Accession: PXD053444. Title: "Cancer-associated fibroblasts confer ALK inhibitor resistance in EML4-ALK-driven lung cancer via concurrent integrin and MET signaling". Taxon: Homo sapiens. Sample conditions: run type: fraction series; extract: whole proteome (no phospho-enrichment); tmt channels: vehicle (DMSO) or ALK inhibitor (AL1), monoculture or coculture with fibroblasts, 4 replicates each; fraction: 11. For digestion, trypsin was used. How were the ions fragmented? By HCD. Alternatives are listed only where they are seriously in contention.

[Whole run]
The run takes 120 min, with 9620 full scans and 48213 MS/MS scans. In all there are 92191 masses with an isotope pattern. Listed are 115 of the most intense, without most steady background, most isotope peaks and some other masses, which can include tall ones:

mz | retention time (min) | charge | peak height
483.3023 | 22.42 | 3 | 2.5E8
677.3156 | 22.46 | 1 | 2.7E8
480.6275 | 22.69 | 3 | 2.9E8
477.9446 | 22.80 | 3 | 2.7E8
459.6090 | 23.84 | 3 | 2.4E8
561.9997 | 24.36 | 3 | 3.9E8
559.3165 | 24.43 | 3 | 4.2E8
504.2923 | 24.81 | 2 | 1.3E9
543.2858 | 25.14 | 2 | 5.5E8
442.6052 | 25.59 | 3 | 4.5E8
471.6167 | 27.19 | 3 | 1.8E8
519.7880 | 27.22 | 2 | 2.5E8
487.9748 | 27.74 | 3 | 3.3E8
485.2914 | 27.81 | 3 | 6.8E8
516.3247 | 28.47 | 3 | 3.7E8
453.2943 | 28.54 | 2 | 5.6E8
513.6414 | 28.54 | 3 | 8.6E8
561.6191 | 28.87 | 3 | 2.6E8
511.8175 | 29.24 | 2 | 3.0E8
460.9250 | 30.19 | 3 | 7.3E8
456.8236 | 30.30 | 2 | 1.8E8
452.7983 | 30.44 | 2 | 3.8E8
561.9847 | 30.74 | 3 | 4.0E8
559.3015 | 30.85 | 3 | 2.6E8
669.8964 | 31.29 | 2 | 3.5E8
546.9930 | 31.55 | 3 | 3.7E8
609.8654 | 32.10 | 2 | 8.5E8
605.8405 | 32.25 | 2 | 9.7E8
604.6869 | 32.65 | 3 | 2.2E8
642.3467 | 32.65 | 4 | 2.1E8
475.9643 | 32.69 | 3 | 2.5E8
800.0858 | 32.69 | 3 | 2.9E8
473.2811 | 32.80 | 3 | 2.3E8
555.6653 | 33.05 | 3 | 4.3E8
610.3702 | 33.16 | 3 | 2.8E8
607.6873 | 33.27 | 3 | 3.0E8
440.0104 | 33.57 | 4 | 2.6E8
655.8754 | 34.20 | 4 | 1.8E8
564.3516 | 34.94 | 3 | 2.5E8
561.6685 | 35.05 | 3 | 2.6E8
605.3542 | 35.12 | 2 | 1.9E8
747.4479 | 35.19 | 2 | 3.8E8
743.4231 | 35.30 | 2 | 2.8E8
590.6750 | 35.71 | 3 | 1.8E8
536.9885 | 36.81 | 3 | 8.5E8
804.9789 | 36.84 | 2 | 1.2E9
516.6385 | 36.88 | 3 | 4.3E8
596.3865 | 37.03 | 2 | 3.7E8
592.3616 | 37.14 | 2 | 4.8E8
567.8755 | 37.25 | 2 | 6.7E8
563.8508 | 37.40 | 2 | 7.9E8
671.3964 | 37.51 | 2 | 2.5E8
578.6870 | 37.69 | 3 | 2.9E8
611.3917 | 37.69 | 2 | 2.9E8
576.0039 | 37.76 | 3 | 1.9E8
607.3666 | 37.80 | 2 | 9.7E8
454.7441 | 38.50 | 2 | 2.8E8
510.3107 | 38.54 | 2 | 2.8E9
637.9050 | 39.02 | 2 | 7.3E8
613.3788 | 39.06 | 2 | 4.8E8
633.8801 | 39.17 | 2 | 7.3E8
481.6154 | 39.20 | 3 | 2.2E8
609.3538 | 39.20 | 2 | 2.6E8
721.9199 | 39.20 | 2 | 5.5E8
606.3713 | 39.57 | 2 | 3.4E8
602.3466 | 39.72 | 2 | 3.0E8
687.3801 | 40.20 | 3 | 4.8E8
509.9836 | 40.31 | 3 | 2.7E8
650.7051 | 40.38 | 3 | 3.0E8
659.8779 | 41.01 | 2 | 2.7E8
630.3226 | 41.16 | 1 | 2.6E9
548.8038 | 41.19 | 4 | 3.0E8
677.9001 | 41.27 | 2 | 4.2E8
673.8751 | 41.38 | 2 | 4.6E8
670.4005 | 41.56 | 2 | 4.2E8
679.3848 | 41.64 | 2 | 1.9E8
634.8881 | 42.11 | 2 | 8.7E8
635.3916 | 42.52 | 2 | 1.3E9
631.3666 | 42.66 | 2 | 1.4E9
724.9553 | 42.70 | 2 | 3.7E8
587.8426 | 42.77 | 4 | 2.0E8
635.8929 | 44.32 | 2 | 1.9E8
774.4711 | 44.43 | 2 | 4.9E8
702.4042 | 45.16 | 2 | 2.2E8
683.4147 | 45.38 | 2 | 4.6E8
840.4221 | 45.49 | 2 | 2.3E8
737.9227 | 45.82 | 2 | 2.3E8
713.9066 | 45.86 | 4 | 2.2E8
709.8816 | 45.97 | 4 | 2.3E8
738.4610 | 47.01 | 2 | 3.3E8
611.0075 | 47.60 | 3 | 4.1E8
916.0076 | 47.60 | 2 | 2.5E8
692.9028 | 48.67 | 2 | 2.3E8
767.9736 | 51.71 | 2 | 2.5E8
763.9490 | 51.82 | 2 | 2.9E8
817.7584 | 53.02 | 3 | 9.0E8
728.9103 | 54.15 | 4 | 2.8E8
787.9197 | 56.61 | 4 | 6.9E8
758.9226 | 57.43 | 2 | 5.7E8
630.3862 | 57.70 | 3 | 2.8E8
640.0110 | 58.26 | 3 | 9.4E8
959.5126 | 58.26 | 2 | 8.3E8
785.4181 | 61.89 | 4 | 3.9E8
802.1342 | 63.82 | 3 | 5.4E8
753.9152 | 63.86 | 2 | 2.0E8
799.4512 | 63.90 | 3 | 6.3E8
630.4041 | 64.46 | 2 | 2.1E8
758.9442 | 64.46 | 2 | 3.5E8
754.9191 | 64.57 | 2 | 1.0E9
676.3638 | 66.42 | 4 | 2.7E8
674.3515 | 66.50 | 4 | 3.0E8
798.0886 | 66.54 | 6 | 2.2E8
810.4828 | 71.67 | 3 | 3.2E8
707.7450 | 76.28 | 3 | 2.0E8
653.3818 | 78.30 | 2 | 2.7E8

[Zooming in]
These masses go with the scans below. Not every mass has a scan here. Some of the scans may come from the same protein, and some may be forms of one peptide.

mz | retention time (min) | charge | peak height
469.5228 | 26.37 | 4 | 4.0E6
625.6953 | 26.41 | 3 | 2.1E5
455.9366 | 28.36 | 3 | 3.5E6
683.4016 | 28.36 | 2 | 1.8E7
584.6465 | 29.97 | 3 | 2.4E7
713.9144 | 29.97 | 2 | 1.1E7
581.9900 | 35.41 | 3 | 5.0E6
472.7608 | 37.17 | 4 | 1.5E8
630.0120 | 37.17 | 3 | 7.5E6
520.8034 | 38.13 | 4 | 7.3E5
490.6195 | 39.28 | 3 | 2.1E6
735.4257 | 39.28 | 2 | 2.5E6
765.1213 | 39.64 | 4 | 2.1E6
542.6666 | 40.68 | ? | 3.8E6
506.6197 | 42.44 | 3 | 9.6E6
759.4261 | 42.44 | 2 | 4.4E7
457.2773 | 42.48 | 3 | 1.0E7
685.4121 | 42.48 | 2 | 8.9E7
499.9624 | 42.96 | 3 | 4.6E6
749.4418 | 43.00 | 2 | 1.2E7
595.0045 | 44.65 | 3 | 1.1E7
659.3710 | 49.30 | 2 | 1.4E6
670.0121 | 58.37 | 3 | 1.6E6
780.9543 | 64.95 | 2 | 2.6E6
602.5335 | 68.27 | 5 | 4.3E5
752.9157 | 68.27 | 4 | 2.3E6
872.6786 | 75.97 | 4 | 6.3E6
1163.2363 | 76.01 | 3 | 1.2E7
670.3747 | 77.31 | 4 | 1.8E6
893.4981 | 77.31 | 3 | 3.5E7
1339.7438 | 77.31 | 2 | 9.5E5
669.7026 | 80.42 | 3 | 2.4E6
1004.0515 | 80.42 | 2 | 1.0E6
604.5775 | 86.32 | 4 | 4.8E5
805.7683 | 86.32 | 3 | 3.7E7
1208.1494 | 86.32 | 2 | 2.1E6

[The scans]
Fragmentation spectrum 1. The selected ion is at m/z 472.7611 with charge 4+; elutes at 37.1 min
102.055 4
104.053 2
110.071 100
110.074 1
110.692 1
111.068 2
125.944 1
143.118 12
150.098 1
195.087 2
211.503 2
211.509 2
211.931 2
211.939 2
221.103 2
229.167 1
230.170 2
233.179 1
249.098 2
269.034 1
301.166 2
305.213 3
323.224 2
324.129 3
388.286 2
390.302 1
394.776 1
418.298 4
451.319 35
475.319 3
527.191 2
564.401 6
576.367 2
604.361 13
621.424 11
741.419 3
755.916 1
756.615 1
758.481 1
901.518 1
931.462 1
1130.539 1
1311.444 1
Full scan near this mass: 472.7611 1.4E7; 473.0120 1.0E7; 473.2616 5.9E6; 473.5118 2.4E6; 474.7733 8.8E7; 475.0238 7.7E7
Match: [TMTpro]-IGEHMEEHGIK[TMTpro] (very strong)
Fragment ions: {"H immonium": 110.071, "y1": 451.319, "b3": 604.361, "y3": 621.424, "y2": 564.401, "b1": 418.298, "E immonium": 102.055, "b2": 475.319, "whole tag": 305.213, "internal GEH": 324.129, "b4": 741.419, "M immonium": 104.053, "internal HG": 195.087, "a3": 576.367, "internal EHME": 527.191, "a1": 390.302, "y4": 758.481, "b7": 1130.539}

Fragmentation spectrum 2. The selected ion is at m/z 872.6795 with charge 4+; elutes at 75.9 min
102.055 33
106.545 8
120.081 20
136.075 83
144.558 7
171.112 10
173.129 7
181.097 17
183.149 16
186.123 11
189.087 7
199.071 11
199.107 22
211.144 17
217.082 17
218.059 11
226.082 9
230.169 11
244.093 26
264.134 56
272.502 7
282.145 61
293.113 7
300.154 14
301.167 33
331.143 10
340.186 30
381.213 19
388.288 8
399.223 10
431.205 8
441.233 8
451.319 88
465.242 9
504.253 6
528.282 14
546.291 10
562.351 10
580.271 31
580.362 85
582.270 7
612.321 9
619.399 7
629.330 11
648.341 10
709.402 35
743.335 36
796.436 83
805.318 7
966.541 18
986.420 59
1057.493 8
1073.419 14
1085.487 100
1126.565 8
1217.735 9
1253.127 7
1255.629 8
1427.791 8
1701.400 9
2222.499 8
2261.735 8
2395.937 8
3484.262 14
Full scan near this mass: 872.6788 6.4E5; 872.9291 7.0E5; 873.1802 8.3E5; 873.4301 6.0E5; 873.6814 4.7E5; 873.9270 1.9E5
Match: [TMTpro]-C[Carbamidomethyl]DYENVPTTVFTPLEYGAC[Carbamidomethyl]GLSEEK[TMTpro] (strong)
Fragment ions: {"b6": 1085.487, "y1": 451.319, "y2": 580.362, "y4": 796.436, "Y immonium": 136.075, "internal PTT-H2O": 282.145, "b5": 986.420, "b3": 743.335, "y3": 709.402, "E immonium": 102.055, "b2": 580.271, "internal PLE": 340.186, "internal EN": 244.093, "internal PT": 199.107, "F immonium": 120.081, "y6": 966.541, "internal PL": 211.144, "internal SE": 217.082, "internal PT-H2O": 181.097, "internal PL-CO": 183.149, "internal PTT": 300.154, "internal SE-H2O": 199.071, "internal C[Carbamidomethyl]G": 218.059, "internal C[Carbamidomethyl]GL": 331.143, "y2-H2O": 562.351, "internal GL": 171.112, "internal PTTVF": 546.291, "internal VPTT": 399.223, "internal EN-H2O": 226.082, "b1": 465.242, "internal TPLE": 441.233, "y7": 1126.565, "a6": 1057.493, "internal SE-CO": 189.087, "internal YE": 293.113}

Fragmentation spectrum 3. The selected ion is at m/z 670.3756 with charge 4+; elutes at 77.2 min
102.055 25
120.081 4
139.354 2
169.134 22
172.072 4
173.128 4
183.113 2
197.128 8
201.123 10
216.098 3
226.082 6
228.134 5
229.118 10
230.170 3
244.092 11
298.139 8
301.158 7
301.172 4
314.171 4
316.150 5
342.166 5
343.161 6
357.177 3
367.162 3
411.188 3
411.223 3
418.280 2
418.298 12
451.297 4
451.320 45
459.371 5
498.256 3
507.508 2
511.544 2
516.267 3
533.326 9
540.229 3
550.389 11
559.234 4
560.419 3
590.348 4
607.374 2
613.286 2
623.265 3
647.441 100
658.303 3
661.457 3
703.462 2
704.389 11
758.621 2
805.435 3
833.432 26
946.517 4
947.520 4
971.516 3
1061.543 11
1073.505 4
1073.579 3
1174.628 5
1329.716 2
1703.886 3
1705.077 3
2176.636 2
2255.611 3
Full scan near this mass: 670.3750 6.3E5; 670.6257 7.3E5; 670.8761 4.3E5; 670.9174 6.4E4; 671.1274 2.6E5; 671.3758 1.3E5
Match: [TMTpro]-LDGNELDLSLSDLNEVPVK[TMTpro] (very strong)
Fragment ions: {"y3": 647.441, "y1": 451.320, "b5": 833.432, "E immonium": 102.055, "internal VP-CO": 169.134, "b1": 418.298, "y2": 550.389, "b4": 704.389, "internal NE": 244.092, "b7": 1061.543, "internal LD": 229.118, "internal LS": 201.123, "b2": 533.326, "internal DLS-H2O": 298.139, "internal VP": 197.128, "internal DLN": 343.161, "internal NE-H2O": 226.082, "internal LN": 228.134, "b8": 1174.628, "internal DLS": 316.150, "b6 isotope": 947.520, "b3": 590.348, "internal LS-CO": 173.128, "b6": 946.517, "internal GN": 172.072, "internal NEL": 357.177, "y17++": 1073.579, "internal NE-CO": 216.098, "a5": 805.435, "internal LS-H2O": 183.113}

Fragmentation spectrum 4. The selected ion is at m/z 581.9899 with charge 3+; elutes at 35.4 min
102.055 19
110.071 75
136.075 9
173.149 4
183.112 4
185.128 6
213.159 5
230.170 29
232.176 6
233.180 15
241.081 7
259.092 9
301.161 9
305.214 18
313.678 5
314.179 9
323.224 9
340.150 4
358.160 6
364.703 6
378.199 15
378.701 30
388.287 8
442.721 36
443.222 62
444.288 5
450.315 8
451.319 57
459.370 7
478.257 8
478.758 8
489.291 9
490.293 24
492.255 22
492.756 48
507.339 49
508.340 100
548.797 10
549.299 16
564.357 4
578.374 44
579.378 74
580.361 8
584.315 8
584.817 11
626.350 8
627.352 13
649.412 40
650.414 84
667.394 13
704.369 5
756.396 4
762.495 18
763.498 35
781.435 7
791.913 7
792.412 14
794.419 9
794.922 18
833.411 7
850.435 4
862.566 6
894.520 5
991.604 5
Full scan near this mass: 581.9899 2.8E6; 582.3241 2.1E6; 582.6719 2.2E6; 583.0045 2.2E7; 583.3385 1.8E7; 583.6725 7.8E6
Match: [TMTpro]-RMEELNSEK[TMTpro] (strong)
Fragment ions: {"y1": 451.319, "E immonium": 102.055, "whole tag": 305.214, "y3": 667.394, "y2": 580.361, "b4-NH3": 833.411, "y4": 781.435, "y5": 894.520, "b3-NH3": 704.369, "a2": 564.357, "b4": 850.435}

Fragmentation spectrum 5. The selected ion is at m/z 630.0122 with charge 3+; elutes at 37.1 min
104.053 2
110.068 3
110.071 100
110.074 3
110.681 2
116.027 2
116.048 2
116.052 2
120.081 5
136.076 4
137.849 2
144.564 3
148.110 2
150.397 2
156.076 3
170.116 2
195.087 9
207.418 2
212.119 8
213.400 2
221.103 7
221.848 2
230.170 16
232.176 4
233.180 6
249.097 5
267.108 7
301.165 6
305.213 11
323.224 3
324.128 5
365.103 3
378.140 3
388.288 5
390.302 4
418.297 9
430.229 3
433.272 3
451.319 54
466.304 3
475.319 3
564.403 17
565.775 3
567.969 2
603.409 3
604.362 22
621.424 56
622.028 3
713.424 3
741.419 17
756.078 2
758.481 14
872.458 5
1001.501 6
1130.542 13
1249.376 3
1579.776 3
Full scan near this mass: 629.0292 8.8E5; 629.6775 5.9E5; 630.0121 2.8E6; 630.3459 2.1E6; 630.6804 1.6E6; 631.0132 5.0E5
The same neutral mass as scan 1, in a different charge state and at about the same time. Recurring here: that scan's b2, b3, b4, b7, y1, y2, y3 and y4.
Match: [TMTpro]-IGEHMEEHGIK[TMTpro] (very strong)
Fragment ions: {"H immonium": 110.071, "y3": 621.424, "y1": 451.319, "b3": 604.362, "b4": 741.419, "y2": 564.403, "y4": 758.481, "b7": 1130.542, "whole tag": 305.213, "b1": 418.297, "internal HG": 195.087, "internal EH": 267.108, "b6": 1001.501, "internal GEH": 324.128, "internal EH-H2O": 249.097, "b5": 872.458, "a1": 390.302, "a4": 713.424, "b7++": 565.775, "b2": 475.319, "y3-H2O": 603.409, "M immonium": 104.053}

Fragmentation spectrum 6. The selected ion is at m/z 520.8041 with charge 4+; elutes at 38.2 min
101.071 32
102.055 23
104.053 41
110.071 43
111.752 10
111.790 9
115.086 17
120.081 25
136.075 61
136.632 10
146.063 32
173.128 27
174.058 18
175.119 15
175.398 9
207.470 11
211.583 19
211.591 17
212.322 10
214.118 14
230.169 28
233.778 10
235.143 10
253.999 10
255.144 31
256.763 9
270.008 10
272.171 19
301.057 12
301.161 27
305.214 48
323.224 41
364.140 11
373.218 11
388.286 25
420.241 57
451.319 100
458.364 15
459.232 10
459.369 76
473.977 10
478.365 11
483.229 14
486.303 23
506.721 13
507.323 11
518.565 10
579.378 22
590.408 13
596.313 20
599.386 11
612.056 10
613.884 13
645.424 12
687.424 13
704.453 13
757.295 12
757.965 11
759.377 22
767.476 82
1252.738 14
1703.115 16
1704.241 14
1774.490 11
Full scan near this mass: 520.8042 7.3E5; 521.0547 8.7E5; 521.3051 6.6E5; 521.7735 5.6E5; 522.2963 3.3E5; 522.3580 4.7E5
Match: [TMTpro]-DAVRRPQADPALLTPR (strong)
Fragment ions: {"y7": 767.476, "b1": 420.241, "whole tag": 305.214, "Q immonium": 101.071, "y2-NH3": 255.144, "y4": 486.303, "y2": 272.171, "y1": 175.119, "y3": 373.218, "y5": 599.386, "y4-NH3++": 235.143}

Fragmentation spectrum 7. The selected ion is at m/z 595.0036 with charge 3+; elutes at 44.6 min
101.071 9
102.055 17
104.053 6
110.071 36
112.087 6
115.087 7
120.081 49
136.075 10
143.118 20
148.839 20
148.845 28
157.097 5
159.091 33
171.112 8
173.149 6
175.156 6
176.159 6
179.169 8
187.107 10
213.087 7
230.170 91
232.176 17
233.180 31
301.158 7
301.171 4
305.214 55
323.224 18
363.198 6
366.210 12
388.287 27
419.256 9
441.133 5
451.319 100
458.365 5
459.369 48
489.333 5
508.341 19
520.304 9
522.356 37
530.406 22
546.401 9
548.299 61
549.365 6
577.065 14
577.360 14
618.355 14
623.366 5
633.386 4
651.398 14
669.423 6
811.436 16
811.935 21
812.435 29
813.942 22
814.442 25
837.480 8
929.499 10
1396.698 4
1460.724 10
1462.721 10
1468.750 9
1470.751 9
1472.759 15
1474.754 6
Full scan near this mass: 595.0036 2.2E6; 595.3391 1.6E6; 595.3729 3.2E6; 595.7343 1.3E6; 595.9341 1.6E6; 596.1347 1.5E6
Match: [TMTpro]-NEIREWEAK[TMTpro] (very strong)
Fragment ions: {"y1": 451.319, "b2": 548.299, "whole tag": 305.214, "y2": 522.356, "W immonium": 159.091, "E immonium": 102.055, "y7++": 618.355, "y3": 651.398, "b5-NH3": 929.499, "b1": 419.256, "a2": 520.304, "y4": 837.480, "R-NH3 immonium": 112.087, "a3": 633.386}

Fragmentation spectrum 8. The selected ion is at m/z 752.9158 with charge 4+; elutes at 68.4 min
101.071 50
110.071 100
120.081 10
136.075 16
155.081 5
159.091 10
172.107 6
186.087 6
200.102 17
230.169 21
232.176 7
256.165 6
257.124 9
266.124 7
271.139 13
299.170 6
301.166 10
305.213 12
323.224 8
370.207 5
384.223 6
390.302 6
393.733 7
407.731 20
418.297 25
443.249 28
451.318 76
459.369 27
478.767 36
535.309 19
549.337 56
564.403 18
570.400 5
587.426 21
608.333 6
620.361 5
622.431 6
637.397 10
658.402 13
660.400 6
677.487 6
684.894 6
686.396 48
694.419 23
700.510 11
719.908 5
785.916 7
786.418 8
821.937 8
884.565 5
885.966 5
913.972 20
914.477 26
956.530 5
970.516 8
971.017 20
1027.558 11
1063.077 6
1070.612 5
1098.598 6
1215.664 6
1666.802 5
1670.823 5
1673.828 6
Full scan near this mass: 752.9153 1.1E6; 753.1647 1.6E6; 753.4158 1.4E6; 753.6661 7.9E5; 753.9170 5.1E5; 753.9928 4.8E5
Match: [TMTpro]-LMHQAALLGQALQDSRNYGWK[TMTpro] (very strong)
Fragment ions: {"H immonium": 110.071, "y1": 451.318, "b2": 549.337, "Q immonium": 101.071, "b3": 686.396, "b6++": 478.767, "b5++": 443.249, "y13++ isotope": 914.477, "b1": 418.297, "y3": 694.419, "b4++": 407.731, "y13++": 913.972, "b7++": 535.309, "internal QA": 200.102, "Y immonium": 136.075, "a3": 658.402, "internal QAA": 271.139, "whole tag": 305.213, "y2": 637.397, "W immonium": 159.091, "internal GQA": 257.124, "y10++ isotope": 786.418, "y14++": 970.516, "y10++": 785.916, "internal HQ": 266.124, "internal AAL": 256.165, "internal GQ": 186.087, "a1": 390.302, "internal QA-CO": 172.107, "internal LGQ": 299.170, "internal QAAL": 384.223, "b11++": 719.908, "b9++": 620.361, "b6": 956.530, "internal LGQA": 370.207}

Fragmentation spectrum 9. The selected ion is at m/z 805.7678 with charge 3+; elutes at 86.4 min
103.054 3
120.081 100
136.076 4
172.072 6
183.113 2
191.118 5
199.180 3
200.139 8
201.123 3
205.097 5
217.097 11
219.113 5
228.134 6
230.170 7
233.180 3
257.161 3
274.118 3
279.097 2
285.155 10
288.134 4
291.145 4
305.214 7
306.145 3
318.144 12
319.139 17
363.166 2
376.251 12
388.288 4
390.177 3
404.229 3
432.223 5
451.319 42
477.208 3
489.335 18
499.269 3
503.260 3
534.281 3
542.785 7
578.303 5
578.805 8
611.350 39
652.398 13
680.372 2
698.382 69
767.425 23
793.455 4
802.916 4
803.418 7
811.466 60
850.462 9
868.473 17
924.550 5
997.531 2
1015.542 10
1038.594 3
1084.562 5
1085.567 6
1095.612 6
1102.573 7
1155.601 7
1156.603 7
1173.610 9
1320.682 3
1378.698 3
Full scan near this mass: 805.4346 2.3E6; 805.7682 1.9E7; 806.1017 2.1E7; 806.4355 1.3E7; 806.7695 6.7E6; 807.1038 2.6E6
Match: [TMTpro]-ALYDTFSAFGNILSC[Carbamidomethyl]K[TMTpro] (very strong)
Fragment ions: {"F immonium": 120.081, "y3": 698.382, "y4": 811.466, "y1": 451.319, "y2": 611.350, "b4": 767.425, "b2": 489.335, "b5": 868.473, "internal FGN": 319.139, "b3": 652.398, "b1": 376.251, "internal GNI": 285.155, "b6": 1015.542, "b8": 1173.610, "b5-H2O": 850.462, "internal NI-CO": 200.139, "b8-H2O isotope": 1156.603, "b7": 1102.573, "b8-H2O": 1155.601, "whole tag": 305.214, "internal GN": 172.072, "internal NI": 228.134, "b7-H2O isotope": 1085.567, "y7": 1095.612, "b7-H2O": 1084.562, "internal AF": 219.113, "internal FGNI": 432.223, "internal FG": 205.097, "internal AF-CO": 191.118, "y5": 924.550, "Y immonium": 136.076, "internal FSA-H2O": 288.134, "y4-H2O": 793.455, "internal FSA": 306.145, "y6": 1038.594, "internal LS": 201.123, "internal AFGN": 390.177, "b9": 1320.682, "b6-H2O": 997.531, "internal LS-H2O": 183.113, "internal YD": 279.097, "internal SAFG": 363.166, "y3-H2O": 680.372}

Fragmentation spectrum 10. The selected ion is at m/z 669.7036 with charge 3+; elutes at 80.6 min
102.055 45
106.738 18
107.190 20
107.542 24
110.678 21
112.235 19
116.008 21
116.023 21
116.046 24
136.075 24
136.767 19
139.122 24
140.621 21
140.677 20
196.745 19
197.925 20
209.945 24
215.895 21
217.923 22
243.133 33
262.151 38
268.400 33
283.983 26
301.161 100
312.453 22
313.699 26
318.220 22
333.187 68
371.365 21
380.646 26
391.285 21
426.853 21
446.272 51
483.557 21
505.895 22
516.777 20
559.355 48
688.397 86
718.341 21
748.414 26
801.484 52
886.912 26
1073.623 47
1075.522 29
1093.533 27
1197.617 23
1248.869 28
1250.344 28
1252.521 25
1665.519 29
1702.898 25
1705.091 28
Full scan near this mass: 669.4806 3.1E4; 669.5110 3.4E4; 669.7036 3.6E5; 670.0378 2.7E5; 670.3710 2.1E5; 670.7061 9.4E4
Match: [TMTpro]-GLGTDEDTLIEILASR (very strong)
Fragment ions: {"y6": 688.397, "y3": 333.187, "y7": 801.484, "y4": 446.272, "y5": 559.355, "E immonium": 102.055, "y2": 262.151, "b8-H2O": 1075.522, "b8": 1093.533, "b5": 748.414}

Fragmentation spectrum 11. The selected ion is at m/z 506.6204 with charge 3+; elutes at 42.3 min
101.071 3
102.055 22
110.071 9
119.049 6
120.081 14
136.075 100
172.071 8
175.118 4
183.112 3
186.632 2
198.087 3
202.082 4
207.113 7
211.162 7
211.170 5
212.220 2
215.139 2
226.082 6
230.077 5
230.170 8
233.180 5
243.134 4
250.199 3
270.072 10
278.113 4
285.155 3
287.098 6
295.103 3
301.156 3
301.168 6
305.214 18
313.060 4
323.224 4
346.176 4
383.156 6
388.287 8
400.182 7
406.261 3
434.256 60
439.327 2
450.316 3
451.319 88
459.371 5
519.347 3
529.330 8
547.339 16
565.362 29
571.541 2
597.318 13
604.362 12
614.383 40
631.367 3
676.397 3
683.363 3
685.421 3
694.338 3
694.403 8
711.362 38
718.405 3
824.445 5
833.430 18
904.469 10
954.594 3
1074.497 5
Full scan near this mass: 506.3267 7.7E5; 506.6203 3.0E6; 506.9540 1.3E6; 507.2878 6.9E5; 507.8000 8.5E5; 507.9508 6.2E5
Match: [TMTpro]-ELGNDAYK[TMTpro] (very strong)
Fragment ions: {"Y immonium": 136.075, "y1": 451.319, "b1": 434.256, "y2": 614.383, "E immonium": 102.055, "b5": 833.430, "whole tag": 305.214, "b2": 547.339, "b3": 604.362, "b6": 904.469, "b2-H2O": 529.330, "internal GN": 172.071, "internal LGND": 400.182, "internal GND": 287.098, "internal ND": 230.077, "internal ND-CO": 202.082, "b4": 718.405, "y3": 685.421, "internal LGN": 285.155, "a2": 519.347, "a1": 406.261}

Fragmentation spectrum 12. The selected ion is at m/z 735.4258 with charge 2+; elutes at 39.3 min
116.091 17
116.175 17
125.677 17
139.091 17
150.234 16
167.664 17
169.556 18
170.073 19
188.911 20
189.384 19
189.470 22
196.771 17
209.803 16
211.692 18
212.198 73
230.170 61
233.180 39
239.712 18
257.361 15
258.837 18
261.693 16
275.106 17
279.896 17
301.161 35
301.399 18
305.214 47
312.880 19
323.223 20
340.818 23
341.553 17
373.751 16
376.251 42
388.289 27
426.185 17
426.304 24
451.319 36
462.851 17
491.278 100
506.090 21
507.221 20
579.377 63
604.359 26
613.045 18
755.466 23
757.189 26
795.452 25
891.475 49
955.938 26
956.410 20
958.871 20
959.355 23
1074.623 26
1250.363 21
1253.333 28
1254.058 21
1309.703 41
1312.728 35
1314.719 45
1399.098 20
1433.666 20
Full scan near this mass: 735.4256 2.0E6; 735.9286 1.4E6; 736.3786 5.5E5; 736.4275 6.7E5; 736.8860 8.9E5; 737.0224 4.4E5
Match: [TMTpro]-ADLATDQK[TMTpro] (very strong)
Fragment ions: {"b2": 491.278, "y2": 579.377, "b6": 891.475, "whole tag": 305.214, "b1": 376.251, "y1": 451.319, "b3": 604.359, "y4": 795.452}

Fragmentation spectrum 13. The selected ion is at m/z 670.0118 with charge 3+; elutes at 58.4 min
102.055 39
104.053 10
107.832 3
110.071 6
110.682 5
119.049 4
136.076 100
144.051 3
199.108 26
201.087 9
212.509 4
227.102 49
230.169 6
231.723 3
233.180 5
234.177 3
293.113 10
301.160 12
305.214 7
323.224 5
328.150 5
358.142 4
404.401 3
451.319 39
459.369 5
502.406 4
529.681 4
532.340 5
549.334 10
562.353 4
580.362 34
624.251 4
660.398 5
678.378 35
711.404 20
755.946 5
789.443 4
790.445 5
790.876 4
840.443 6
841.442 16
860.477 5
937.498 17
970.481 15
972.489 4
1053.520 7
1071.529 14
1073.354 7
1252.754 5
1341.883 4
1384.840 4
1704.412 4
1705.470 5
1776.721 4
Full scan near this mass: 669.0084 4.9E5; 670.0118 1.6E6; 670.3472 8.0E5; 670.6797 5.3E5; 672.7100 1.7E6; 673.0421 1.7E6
Match: [TMTpro]-PFEYETPEMEK[TMTpro] (very strong)
Fragment ions: {"Y immonium": 136.076, "internal PE": 227.102, "E immonium": 102.055, "y1": 451.319, "b3": 678.378, "y2": 580.362, "internal TP": 199.108, "y3": 711.404, "y5": 937.498, "b4": 841.442, "b5": 970.481, "b6": 1071.529, "M immonium": 104.053, "b2": 549.334, "internal EY": 293.113, "whole tag": 305.214, "b6-H2O": 1053.520, "y4": 840.443, "internal ETP": 328.150, "internal PEM": 358.142, "y2-H2O": 562.353}

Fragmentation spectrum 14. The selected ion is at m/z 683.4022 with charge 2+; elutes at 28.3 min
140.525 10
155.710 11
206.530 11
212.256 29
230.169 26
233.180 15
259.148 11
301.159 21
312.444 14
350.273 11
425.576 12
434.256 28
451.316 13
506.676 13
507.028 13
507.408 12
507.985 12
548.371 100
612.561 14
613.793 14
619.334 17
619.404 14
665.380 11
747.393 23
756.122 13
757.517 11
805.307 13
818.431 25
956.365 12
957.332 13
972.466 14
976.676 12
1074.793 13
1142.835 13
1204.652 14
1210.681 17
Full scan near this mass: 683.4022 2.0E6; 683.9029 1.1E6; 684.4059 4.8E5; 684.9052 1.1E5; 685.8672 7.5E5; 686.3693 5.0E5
Match: [TMTpro]-EANQAPK[TMTpro] (very strong)
Fragment ions: {"y2": 548.371, "b1": 434.256, "b5": 818.431, "b4": 747.393, "b3": 619.334, "y3": 619.404, "y1": 451.316}

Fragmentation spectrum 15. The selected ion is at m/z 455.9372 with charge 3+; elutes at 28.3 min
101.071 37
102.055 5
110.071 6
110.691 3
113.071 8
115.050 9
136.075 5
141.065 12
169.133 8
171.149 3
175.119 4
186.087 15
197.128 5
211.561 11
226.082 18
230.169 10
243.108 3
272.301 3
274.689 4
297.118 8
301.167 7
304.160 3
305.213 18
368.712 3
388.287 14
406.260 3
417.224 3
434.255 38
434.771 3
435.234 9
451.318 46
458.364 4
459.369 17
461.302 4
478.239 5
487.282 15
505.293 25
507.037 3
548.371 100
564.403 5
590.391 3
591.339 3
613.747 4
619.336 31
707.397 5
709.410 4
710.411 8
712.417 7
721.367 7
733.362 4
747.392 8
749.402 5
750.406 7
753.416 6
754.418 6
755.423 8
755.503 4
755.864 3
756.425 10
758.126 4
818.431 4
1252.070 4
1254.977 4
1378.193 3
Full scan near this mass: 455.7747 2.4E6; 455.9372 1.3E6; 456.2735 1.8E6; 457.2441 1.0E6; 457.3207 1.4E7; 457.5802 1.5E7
The same neutral mass as scan 14, in a different charge state and at about the same time. Recurring here: scan 14's b1, b3, b4, b5, y1 and y2.
Match: [TMTpro]-EANQAPK[TMTpro] (very strong)
Fragment ions: {"y2": 548.371, "y1": 451.318, "b1": 434.255, "Q immonium": 101.071, "b3": 619.336, "b2": 505.293, "whole tag": 305.213, "b2-H2O": 487.282, "internal AN": 186.087, "b4": 747.392, "E immonium": 102.055, "y2++": 274.689, "b5": 818.431, "a3": 591.339, "a1": 406.260, "internal NQ": 243.108}

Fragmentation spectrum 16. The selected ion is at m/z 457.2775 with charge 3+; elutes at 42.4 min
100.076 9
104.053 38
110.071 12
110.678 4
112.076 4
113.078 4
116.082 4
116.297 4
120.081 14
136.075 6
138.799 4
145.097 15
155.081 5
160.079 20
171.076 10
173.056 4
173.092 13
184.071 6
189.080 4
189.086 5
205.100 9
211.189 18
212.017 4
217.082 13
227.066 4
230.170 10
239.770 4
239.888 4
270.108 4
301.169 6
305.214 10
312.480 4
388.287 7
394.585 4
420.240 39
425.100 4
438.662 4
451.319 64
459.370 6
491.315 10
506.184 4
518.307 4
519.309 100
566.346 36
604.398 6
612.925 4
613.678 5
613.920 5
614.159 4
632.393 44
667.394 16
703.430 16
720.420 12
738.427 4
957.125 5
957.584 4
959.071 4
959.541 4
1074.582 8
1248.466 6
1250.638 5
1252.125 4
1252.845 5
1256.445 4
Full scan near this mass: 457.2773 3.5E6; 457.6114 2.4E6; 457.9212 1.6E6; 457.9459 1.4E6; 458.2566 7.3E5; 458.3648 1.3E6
Match: [TMTpro]-DVIATDK[TMTpro] (very strong)
Fragment ions: {"b2": 519.309, "y1": 451.319, "b3": 632.393, "b1": 420.240, "y2": 566.346, "y3": 667.394, "b4": 703.430, "internal AT-CO": 145.097, "internal TD": 217.082, "internal AT": 173.092, "y4-H2O": 720.420, "whole tag": 305.214, "a2": 491.315, "a3": 604.398, "internal AT-H2O": 155.081, "internal TD-CO": 189.086, "y4": 738.427}

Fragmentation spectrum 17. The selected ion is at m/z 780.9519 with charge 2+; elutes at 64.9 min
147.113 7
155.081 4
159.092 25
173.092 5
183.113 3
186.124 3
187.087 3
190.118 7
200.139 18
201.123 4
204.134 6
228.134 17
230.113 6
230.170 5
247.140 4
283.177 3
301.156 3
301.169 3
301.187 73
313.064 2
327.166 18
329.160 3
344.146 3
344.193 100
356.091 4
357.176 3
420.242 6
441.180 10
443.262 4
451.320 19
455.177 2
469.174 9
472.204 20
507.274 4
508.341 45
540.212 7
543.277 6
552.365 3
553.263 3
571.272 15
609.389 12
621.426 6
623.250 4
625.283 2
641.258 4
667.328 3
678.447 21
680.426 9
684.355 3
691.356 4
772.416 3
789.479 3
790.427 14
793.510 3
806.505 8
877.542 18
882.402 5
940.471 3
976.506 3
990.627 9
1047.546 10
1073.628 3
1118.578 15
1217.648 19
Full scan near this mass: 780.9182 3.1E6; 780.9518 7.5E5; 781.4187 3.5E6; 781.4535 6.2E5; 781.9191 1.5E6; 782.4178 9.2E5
Match: NIEDVIAQGIGK[TMTpro] (very strong)
Fragment ions: {"y2": 508.341, "y4": 678.447, "b4": 472.204, "y1": 451.320, "y6": 877.542, "a2": 200.139, "b2": 228.134, "b5": 571.272, "y7": 990.627, "y5": 806.505, "a5": 543.277, "y3": 621.426, "b5-H2O": 553.263, "internal EDV": 344.146, "b3": 357.176, "b6-NH3": 667.328, "b6": 684.355, "y5-NH3": 789.479, "b9": 940.471, "b4-NH3": 455.177}

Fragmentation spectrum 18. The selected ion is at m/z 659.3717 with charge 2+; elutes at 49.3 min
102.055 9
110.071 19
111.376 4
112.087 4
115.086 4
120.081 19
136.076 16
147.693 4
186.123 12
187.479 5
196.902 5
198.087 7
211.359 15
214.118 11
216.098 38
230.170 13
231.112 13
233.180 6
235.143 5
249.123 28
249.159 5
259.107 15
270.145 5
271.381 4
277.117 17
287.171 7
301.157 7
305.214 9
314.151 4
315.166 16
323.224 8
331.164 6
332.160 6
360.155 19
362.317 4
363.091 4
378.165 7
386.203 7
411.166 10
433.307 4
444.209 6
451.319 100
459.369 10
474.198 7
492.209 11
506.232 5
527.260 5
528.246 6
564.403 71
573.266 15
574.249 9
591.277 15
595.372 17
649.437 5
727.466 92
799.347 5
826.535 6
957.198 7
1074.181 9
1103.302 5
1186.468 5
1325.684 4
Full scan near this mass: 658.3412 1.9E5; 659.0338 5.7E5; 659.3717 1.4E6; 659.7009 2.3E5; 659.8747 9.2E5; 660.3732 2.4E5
Match: EFTNVYIK[TMTpro] (very strong)
Fragment ions: {"y1": 451.319, "y3": 727.466, "y2": 564.403, "internal TN": 216.098, "a2": 249.123, "F immonium": 120.081, "b3-H2O": 360.155, "b2": 277.117, "internal TNV": 315.166, "Y immonium": 136.076, "b5-H2O": 573.266, "b2-H2O": 259.107, "b5": 591.277, "internal NV-CO": 186.123, "internal NV": 214.118, "b4": 492.209, "a1": 102.055, "whole tag": 305.214, "b5-NH3": 574.249, "internal TN-H2O": 198.087, "b3": 378.165, "b4-H2O": 474.198, "y4": 826.535, "y1-H2O": 433.307}

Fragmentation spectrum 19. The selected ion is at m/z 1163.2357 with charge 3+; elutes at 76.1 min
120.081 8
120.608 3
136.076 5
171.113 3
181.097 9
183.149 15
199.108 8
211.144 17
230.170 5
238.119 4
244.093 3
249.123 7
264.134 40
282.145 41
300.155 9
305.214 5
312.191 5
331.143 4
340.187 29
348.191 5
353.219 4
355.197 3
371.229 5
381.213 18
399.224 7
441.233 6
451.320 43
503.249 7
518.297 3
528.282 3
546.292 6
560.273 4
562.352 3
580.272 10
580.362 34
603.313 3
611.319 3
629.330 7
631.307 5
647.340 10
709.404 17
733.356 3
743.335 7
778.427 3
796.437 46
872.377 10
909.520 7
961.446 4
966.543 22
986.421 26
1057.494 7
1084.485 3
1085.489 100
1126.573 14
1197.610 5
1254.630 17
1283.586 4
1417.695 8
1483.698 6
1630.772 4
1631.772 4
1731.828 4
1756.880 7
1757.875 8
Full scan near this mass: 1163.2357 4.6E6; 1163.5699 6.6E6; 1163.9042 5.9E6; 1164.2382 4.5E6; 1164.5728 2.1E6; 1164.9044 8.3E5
Same neutral mass as scan 2, in a different charge state and at about the same time. Shared peaks include that scan's b5, b6, y1, y2, y3, y4, y6 and y7.
Match: [TMTpro]-C[Carbamidomethyl]DYENVPTTVFTPLEYGAC[Carbamidomethyl]GLSEEK[TMTpro] (very strong)
Fragment ions: {"b6": 1085.489, "y4": 796.437, "y1": 451.320, "internal PTT-H2O": 282.145, "y2": 580.362, "internal PLE": 340.187, "b5": 986.421, "y6": 966.543, "internal PL": 211.144, "y3": 709.404, "y9": 1254.630, "internal PL-CO": 183.149, "y7": 1126.573, "b4": 872.377, "internal PTTVFT": 647.340, "b2": 580.272, "internal PT-H2O": 181.097, "internal PTT": 300.155, "F immonium": 120.081, "internal PT": 199.108, "y13 isotope": 1757.875, "y10": 1417.695, "a6": 1057.494, "internal VPTT": 399.224, "b3": 743.335, "internal PLEY": 503.249, "y5": 909.520, "internal FT": 249.123, "y13": 1756.880, "internal TPLE": 441.233, "internal PTTVF": 546.292, "b10": 1483.698, "y8": 1197.610, "internal PLEYGA": 631.307, "whole tag": 305.214, "Y immonium": 136.076, "internal TPL": 312.191, "internal TVF": 348.191, "b11 isotope": 1631.772, "b12": 1731.828, "internal PLEYG": 560.273, "internal C[Carbamidomethyl]GL": 331.143, "b8": 1283.586, "b11": 1630.772, "internal GL": 171.113, "y2-H2O": 562.352, "internal EN": 244.093, "y4-H2O": 778.427}

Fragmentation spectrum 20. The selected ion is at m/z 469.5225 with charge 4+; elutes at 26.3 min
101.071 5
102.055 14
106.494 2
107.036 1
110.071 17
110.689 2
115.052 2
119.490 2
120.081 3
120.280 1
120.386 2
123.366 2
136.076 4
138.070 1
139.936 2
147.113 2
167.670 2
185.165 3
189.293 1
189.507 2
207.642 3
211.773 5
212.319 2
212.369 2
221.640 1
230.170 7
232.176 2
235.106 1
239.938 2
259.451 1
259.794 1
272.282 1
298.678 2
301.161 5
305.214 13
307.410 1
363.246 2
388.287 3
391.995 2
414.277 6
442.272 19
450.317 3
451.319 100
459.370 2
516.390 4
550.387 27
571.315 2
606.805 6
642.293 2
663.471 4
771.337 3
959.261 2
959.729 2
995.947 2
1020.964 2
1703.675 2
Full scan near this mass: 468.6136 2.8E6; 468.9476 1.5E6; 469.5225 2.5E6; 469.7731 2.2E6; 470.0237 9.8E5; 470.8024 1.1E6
Match: [TMTpro]-HEQNRQDLVK[TMTpro] (very strong)
Fragment ions: {"y1": 451.319, "y2": 550.387, "b1": 442.272, "H immonium": 110.071, "E immonium": 102.055, "whole tag": 305.214, "a1": 414.277, "b7++": 606.805, "Q immonium": 101.071, "y3": 663.471, "b2": 571.315, "b1++": 221.640}

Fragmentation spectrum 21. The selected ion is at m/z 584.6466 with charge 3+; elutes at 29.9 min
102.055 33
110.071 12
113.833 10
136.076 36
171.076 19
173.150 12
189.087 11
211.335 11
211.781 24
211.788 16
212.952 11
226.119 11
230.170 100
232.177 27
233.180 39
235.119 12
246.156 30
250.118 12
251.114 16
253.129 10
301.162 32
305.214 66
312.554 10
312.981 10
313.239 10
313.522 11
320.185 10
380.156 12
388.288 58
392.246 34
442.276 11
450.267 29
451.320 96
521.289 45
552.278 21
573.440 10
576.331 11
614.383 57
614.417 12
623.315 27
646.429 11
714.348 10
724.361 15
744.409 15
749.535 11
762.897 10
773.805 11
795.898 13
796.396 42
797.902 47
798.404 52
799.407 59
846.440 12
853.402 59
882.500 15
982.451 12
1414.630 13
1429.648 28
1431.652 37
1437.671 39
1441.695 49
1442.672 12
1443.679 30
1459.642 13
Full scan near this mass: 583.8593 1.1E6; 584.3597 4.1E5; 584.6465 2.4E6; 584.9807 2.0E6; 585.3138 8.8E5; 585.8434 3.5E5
Match: [TMTpro]-SC[Carbamidomethyl]ATEERYK[TMTpro] (very strong)
Fragment ions: {"y1": 451.320, "whole tag": 305.214, "b5": 853.402, "y2": 614.383, "Y immonium": 136.076, "b1": 392.246, "E immonium": 102.055, "y4++": 450.267, "b3": 623.315, "b2": 552.278, "b4": 724.361, "y4-NH3": 882.500, "b6": 982.451}

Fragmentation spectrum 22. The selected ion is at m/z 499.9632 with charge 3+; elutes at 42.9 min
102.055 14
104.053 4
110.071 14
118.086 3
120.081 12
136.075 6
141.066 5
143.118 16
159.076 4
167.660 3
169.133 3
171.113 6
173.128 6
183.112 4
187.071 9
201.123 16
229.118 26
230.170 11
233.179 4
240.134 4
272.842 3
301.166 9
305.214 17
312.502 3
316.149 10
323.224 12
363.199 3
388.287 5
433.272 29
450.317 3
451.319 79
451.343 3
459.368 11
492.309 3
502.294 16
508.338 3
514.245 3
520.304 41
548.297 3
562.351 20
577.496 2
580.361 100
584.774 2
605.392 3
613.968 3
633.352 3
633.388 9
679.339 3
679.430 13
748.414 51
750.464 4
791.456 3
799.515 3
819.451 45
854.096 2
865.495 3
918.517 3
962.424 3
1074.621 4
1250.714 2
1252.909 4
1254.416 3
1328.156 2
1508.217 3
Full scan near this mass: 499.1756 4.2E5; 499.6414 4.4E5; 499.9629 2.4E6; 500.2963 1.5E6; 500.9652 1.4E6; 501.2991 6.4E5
Match: [TMTpro]-QSLDAVEK[TMTpro] (very strong)
Fragment ions: {"y2": 580.361, "y1": 451.319, "b4": 748.414, "b5": 819.451, "b2": 520.304, "b1": 433.272, "internal LD": 229.118, "y2-H2O": 562.351, "whole tag": 305.214, "b2-H2O": 502.294, "internal AV-CO": 143.118, "internal SL": 201.123, "E immonium": 102.055, "y3": 679.430, "internal SLD": 316.149, "b3": 633.388, "internal DA": 187.071, "internal SL-CO": 173.128, "internal AV": 171.113, "y4": 750.464, "internal SL-H2O": 183.112, "internal DA-CO": 159.076, "y5": 865.495, "a2": 492.309, "b6": 918.517, "a3": 605.392, "a5": 791.456}

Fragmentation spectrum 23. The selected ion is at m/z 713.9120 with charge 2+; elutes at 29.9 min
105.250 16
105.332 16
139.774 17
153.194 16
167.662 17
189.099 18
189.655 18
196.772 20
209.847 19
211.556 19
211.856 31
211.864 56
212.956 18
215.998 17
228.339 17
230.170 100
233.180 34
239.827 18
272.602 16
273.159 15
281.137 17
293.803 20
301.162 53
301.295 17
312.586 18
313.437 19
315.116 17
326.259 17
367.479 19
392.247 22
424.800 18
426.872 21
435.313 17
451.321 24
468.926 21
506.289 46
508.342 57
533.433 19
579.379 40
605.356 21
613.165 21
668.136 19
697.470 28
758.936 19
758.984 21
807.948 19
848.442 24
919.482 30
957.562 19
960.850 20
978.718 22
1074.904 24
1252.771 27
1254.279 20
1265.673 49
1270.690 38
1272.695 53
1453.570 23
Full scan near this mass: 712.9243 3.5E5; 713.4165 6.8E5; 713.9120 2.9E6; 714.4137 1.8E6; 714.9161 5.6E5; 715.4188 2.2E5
Match: [TMTpro]-SNVNEAGK[TMTpro] (very strong)
Fragment ions: {"y2": 508.342, "b2": 506.289, "y3": 579.379, "b6": 919.482, "b5": 848.442, "y1": 451.321, "b1": 392.247, "b3": 605.356}

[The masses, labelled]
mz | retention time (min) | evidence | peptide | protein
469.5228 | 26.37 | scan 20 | [TMTpro]-HEQNRQDLVK[TMTpro] | ARMC6
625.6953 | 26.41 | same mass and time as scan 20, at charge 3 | [TMTpro]-HEQNRQDLVK[TMTpro] | ARMC6
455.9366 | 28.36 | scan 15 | [TMTpro]-EANQAPK[TMTpro] | LRRC59
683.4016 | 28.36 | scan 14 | [TMTpro]-EANQAPK[TMTpro] | LRRC59
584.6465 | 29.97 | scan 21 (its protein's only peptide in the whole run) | [TMTpro]-SC[Carbamidomethyl]ATEERYK[TMTpro] | NPC1 (rests on one peptide)
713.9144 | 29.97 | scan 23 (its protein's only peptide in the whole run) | [TMTpro]-SNVNEAGK[TMTpro] | TCP11L1 (rests on one peptide)
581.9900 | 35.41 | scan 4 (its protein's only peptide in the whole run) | [TMTpro]-RMEELNSEK[TMTpro] | AGL (rests on one peptide)
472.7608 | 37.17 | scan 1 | [TMTpro]-IGEHMEEHGIK[TMTpro] | TXNRD1
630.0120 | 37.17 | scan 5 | [TMTpro]-IGEHMEEHGIK[TMTpro] | TXNRD1
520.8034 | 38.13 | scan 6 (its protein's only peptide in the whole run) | [TMTpro]-DAVRRPQADPALLTPR | MTIF2 (rests on one peptide)
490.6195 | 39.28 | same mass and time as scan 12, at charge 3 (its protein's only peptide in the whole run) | [TMTpro]-ADLATDQK[TMTpro] | BYSL (rests on one peptide)
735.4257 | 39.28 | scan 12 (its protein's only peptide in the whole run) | [TMTpro]-ADLATDQK[TMTpro] | BYSL (rests on one peptide)
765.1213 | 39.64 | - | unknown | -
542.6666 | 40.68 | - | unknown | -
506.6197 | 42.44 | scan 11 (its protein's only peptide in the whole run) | [TMTpro]-ELGNDAYK[TMTpro] | STIP1 (rests on one peptide)
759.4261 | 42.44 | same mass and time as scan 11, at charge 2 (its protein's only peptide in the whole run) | [TMTpro]-ELGNDAYK[TMTpro] | STIP1 (rests on one peptide)
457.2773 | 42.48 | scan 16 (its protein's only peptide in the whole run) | [TMTpro]-DVIATDK[TMTpro] | MDH1 (rests on one peptide)
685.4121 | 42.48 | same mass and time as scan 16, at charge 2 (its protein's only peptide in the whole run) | [TMTpro]-DVIATDK[TMTpro] | MDH1 (rests on one peptide)
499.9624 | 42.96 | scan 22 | [TMTpro]-QSLDAVEK[TMTpro] | CPT1A
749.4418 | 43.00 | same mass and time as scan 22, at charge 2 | [TMTpro]-QSLDAVEK[TMTpro] | CPT1A
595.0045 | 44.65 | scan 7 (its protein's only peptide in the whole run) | [TMTpro]-NEIREWEAK[TMTpro] | SNX2 (rests on one peptide)
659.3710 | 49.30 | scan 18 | EFTNVYIK[TMTpro] | PABPC1 (or a close relative)
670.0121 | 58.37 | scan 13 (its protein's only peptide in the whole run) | [TMTpro]-PFEYETPEMEK[TMTpro] | IFI16 (rests on one peptide)
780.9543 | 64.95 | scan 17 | NIEDVIAQGIGK[TMTpro] | RPLP2
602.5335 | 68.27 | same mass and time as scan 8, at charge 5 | [TMTpro]-LMHQAALLGQALQDSRNYGWK[TMTpro] | TXNRD1
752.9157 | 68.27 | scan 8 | [TMTpro]-LMHQAALLGQALQDSRNYGWK[TMTpro] | TXNRD1
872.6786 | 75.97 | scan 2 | [TMTpro]-C[Carbamidomethyl]DYENVPTTVFTPLEYGAC[Carbamidomethyl]GLSEEK[TMTpro] | TXNRD1
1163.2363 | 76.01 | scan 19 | [TMTpro]-C[Carbamidomethyl]DYENVPTTVFTPLEYGAC[Carbamidomethyl]GLSEEK[TMTpro] | TXNRD1
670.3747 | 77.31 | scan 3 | [TMTpro]-LDGNELDLSLSDLNEVPVK[TMTpro] | LRRC59
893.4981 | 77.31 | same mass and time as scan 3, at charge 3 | [TMTpro]-LDGNELDLSLSDLNEVPVK[TMTpro] | LRRC59
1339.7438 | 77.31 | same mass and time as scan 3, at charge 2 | [TMTpro]-LDGNELDLSLSDLNEVPVK[TMTpro] | LRRC59
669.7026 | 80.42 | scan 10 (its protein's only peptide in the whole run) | [TMTpro]-GLGTDEDTLIEILASR | ANXA1 (rests on one peptide)
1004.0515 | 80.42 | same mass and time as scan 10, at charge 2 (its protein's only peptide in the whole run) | [TMTpro]-GLGTDEDTLIEILASR | ANXA1 (rests on one peptide)
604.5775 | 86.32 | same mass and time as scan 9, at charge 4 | [TMTpro]-ALYDTFSAFGNILSC[Carbamidomethyl]K[TMTpro] | PABPC1 (or a close relative)
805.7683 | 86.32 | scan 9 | [TMTpro]-ALYDTFSAFGNILSC[Carbamidomethyl]K[TMTpro] | PABPC1 (or a close relative)
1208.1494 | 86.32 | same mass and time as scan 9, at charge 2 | [TMTpro]-ALYDTFSAFGNILSC[Carbamidomethyl]K[TMTpro] | PABPC1 (or a close relative)

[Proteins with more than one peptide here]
- Scans 1, 2, 5, 8 and 19: 3 peptides of Thioredoxin reductase 1, cytoplasmic (TXNRD1, Q16881). These scans cover residues 219-239, 386-396 and 515-539 of its 649 residues.
- Scans 3, 14 and 15: 2 peptides of Leucine-rich repeat-containing protein 59 (LRRC59, Q96AG4). These scans cover residues 15-33 and 220-226 of its 307 residues.
- Scans 9 and 18: 2 peptides of Polyadenylate-binding protein 1 (PABPC1, P11940). These scans cover residues 114-129 and 189-196 of its 636 residues. Each could also come from a close relative.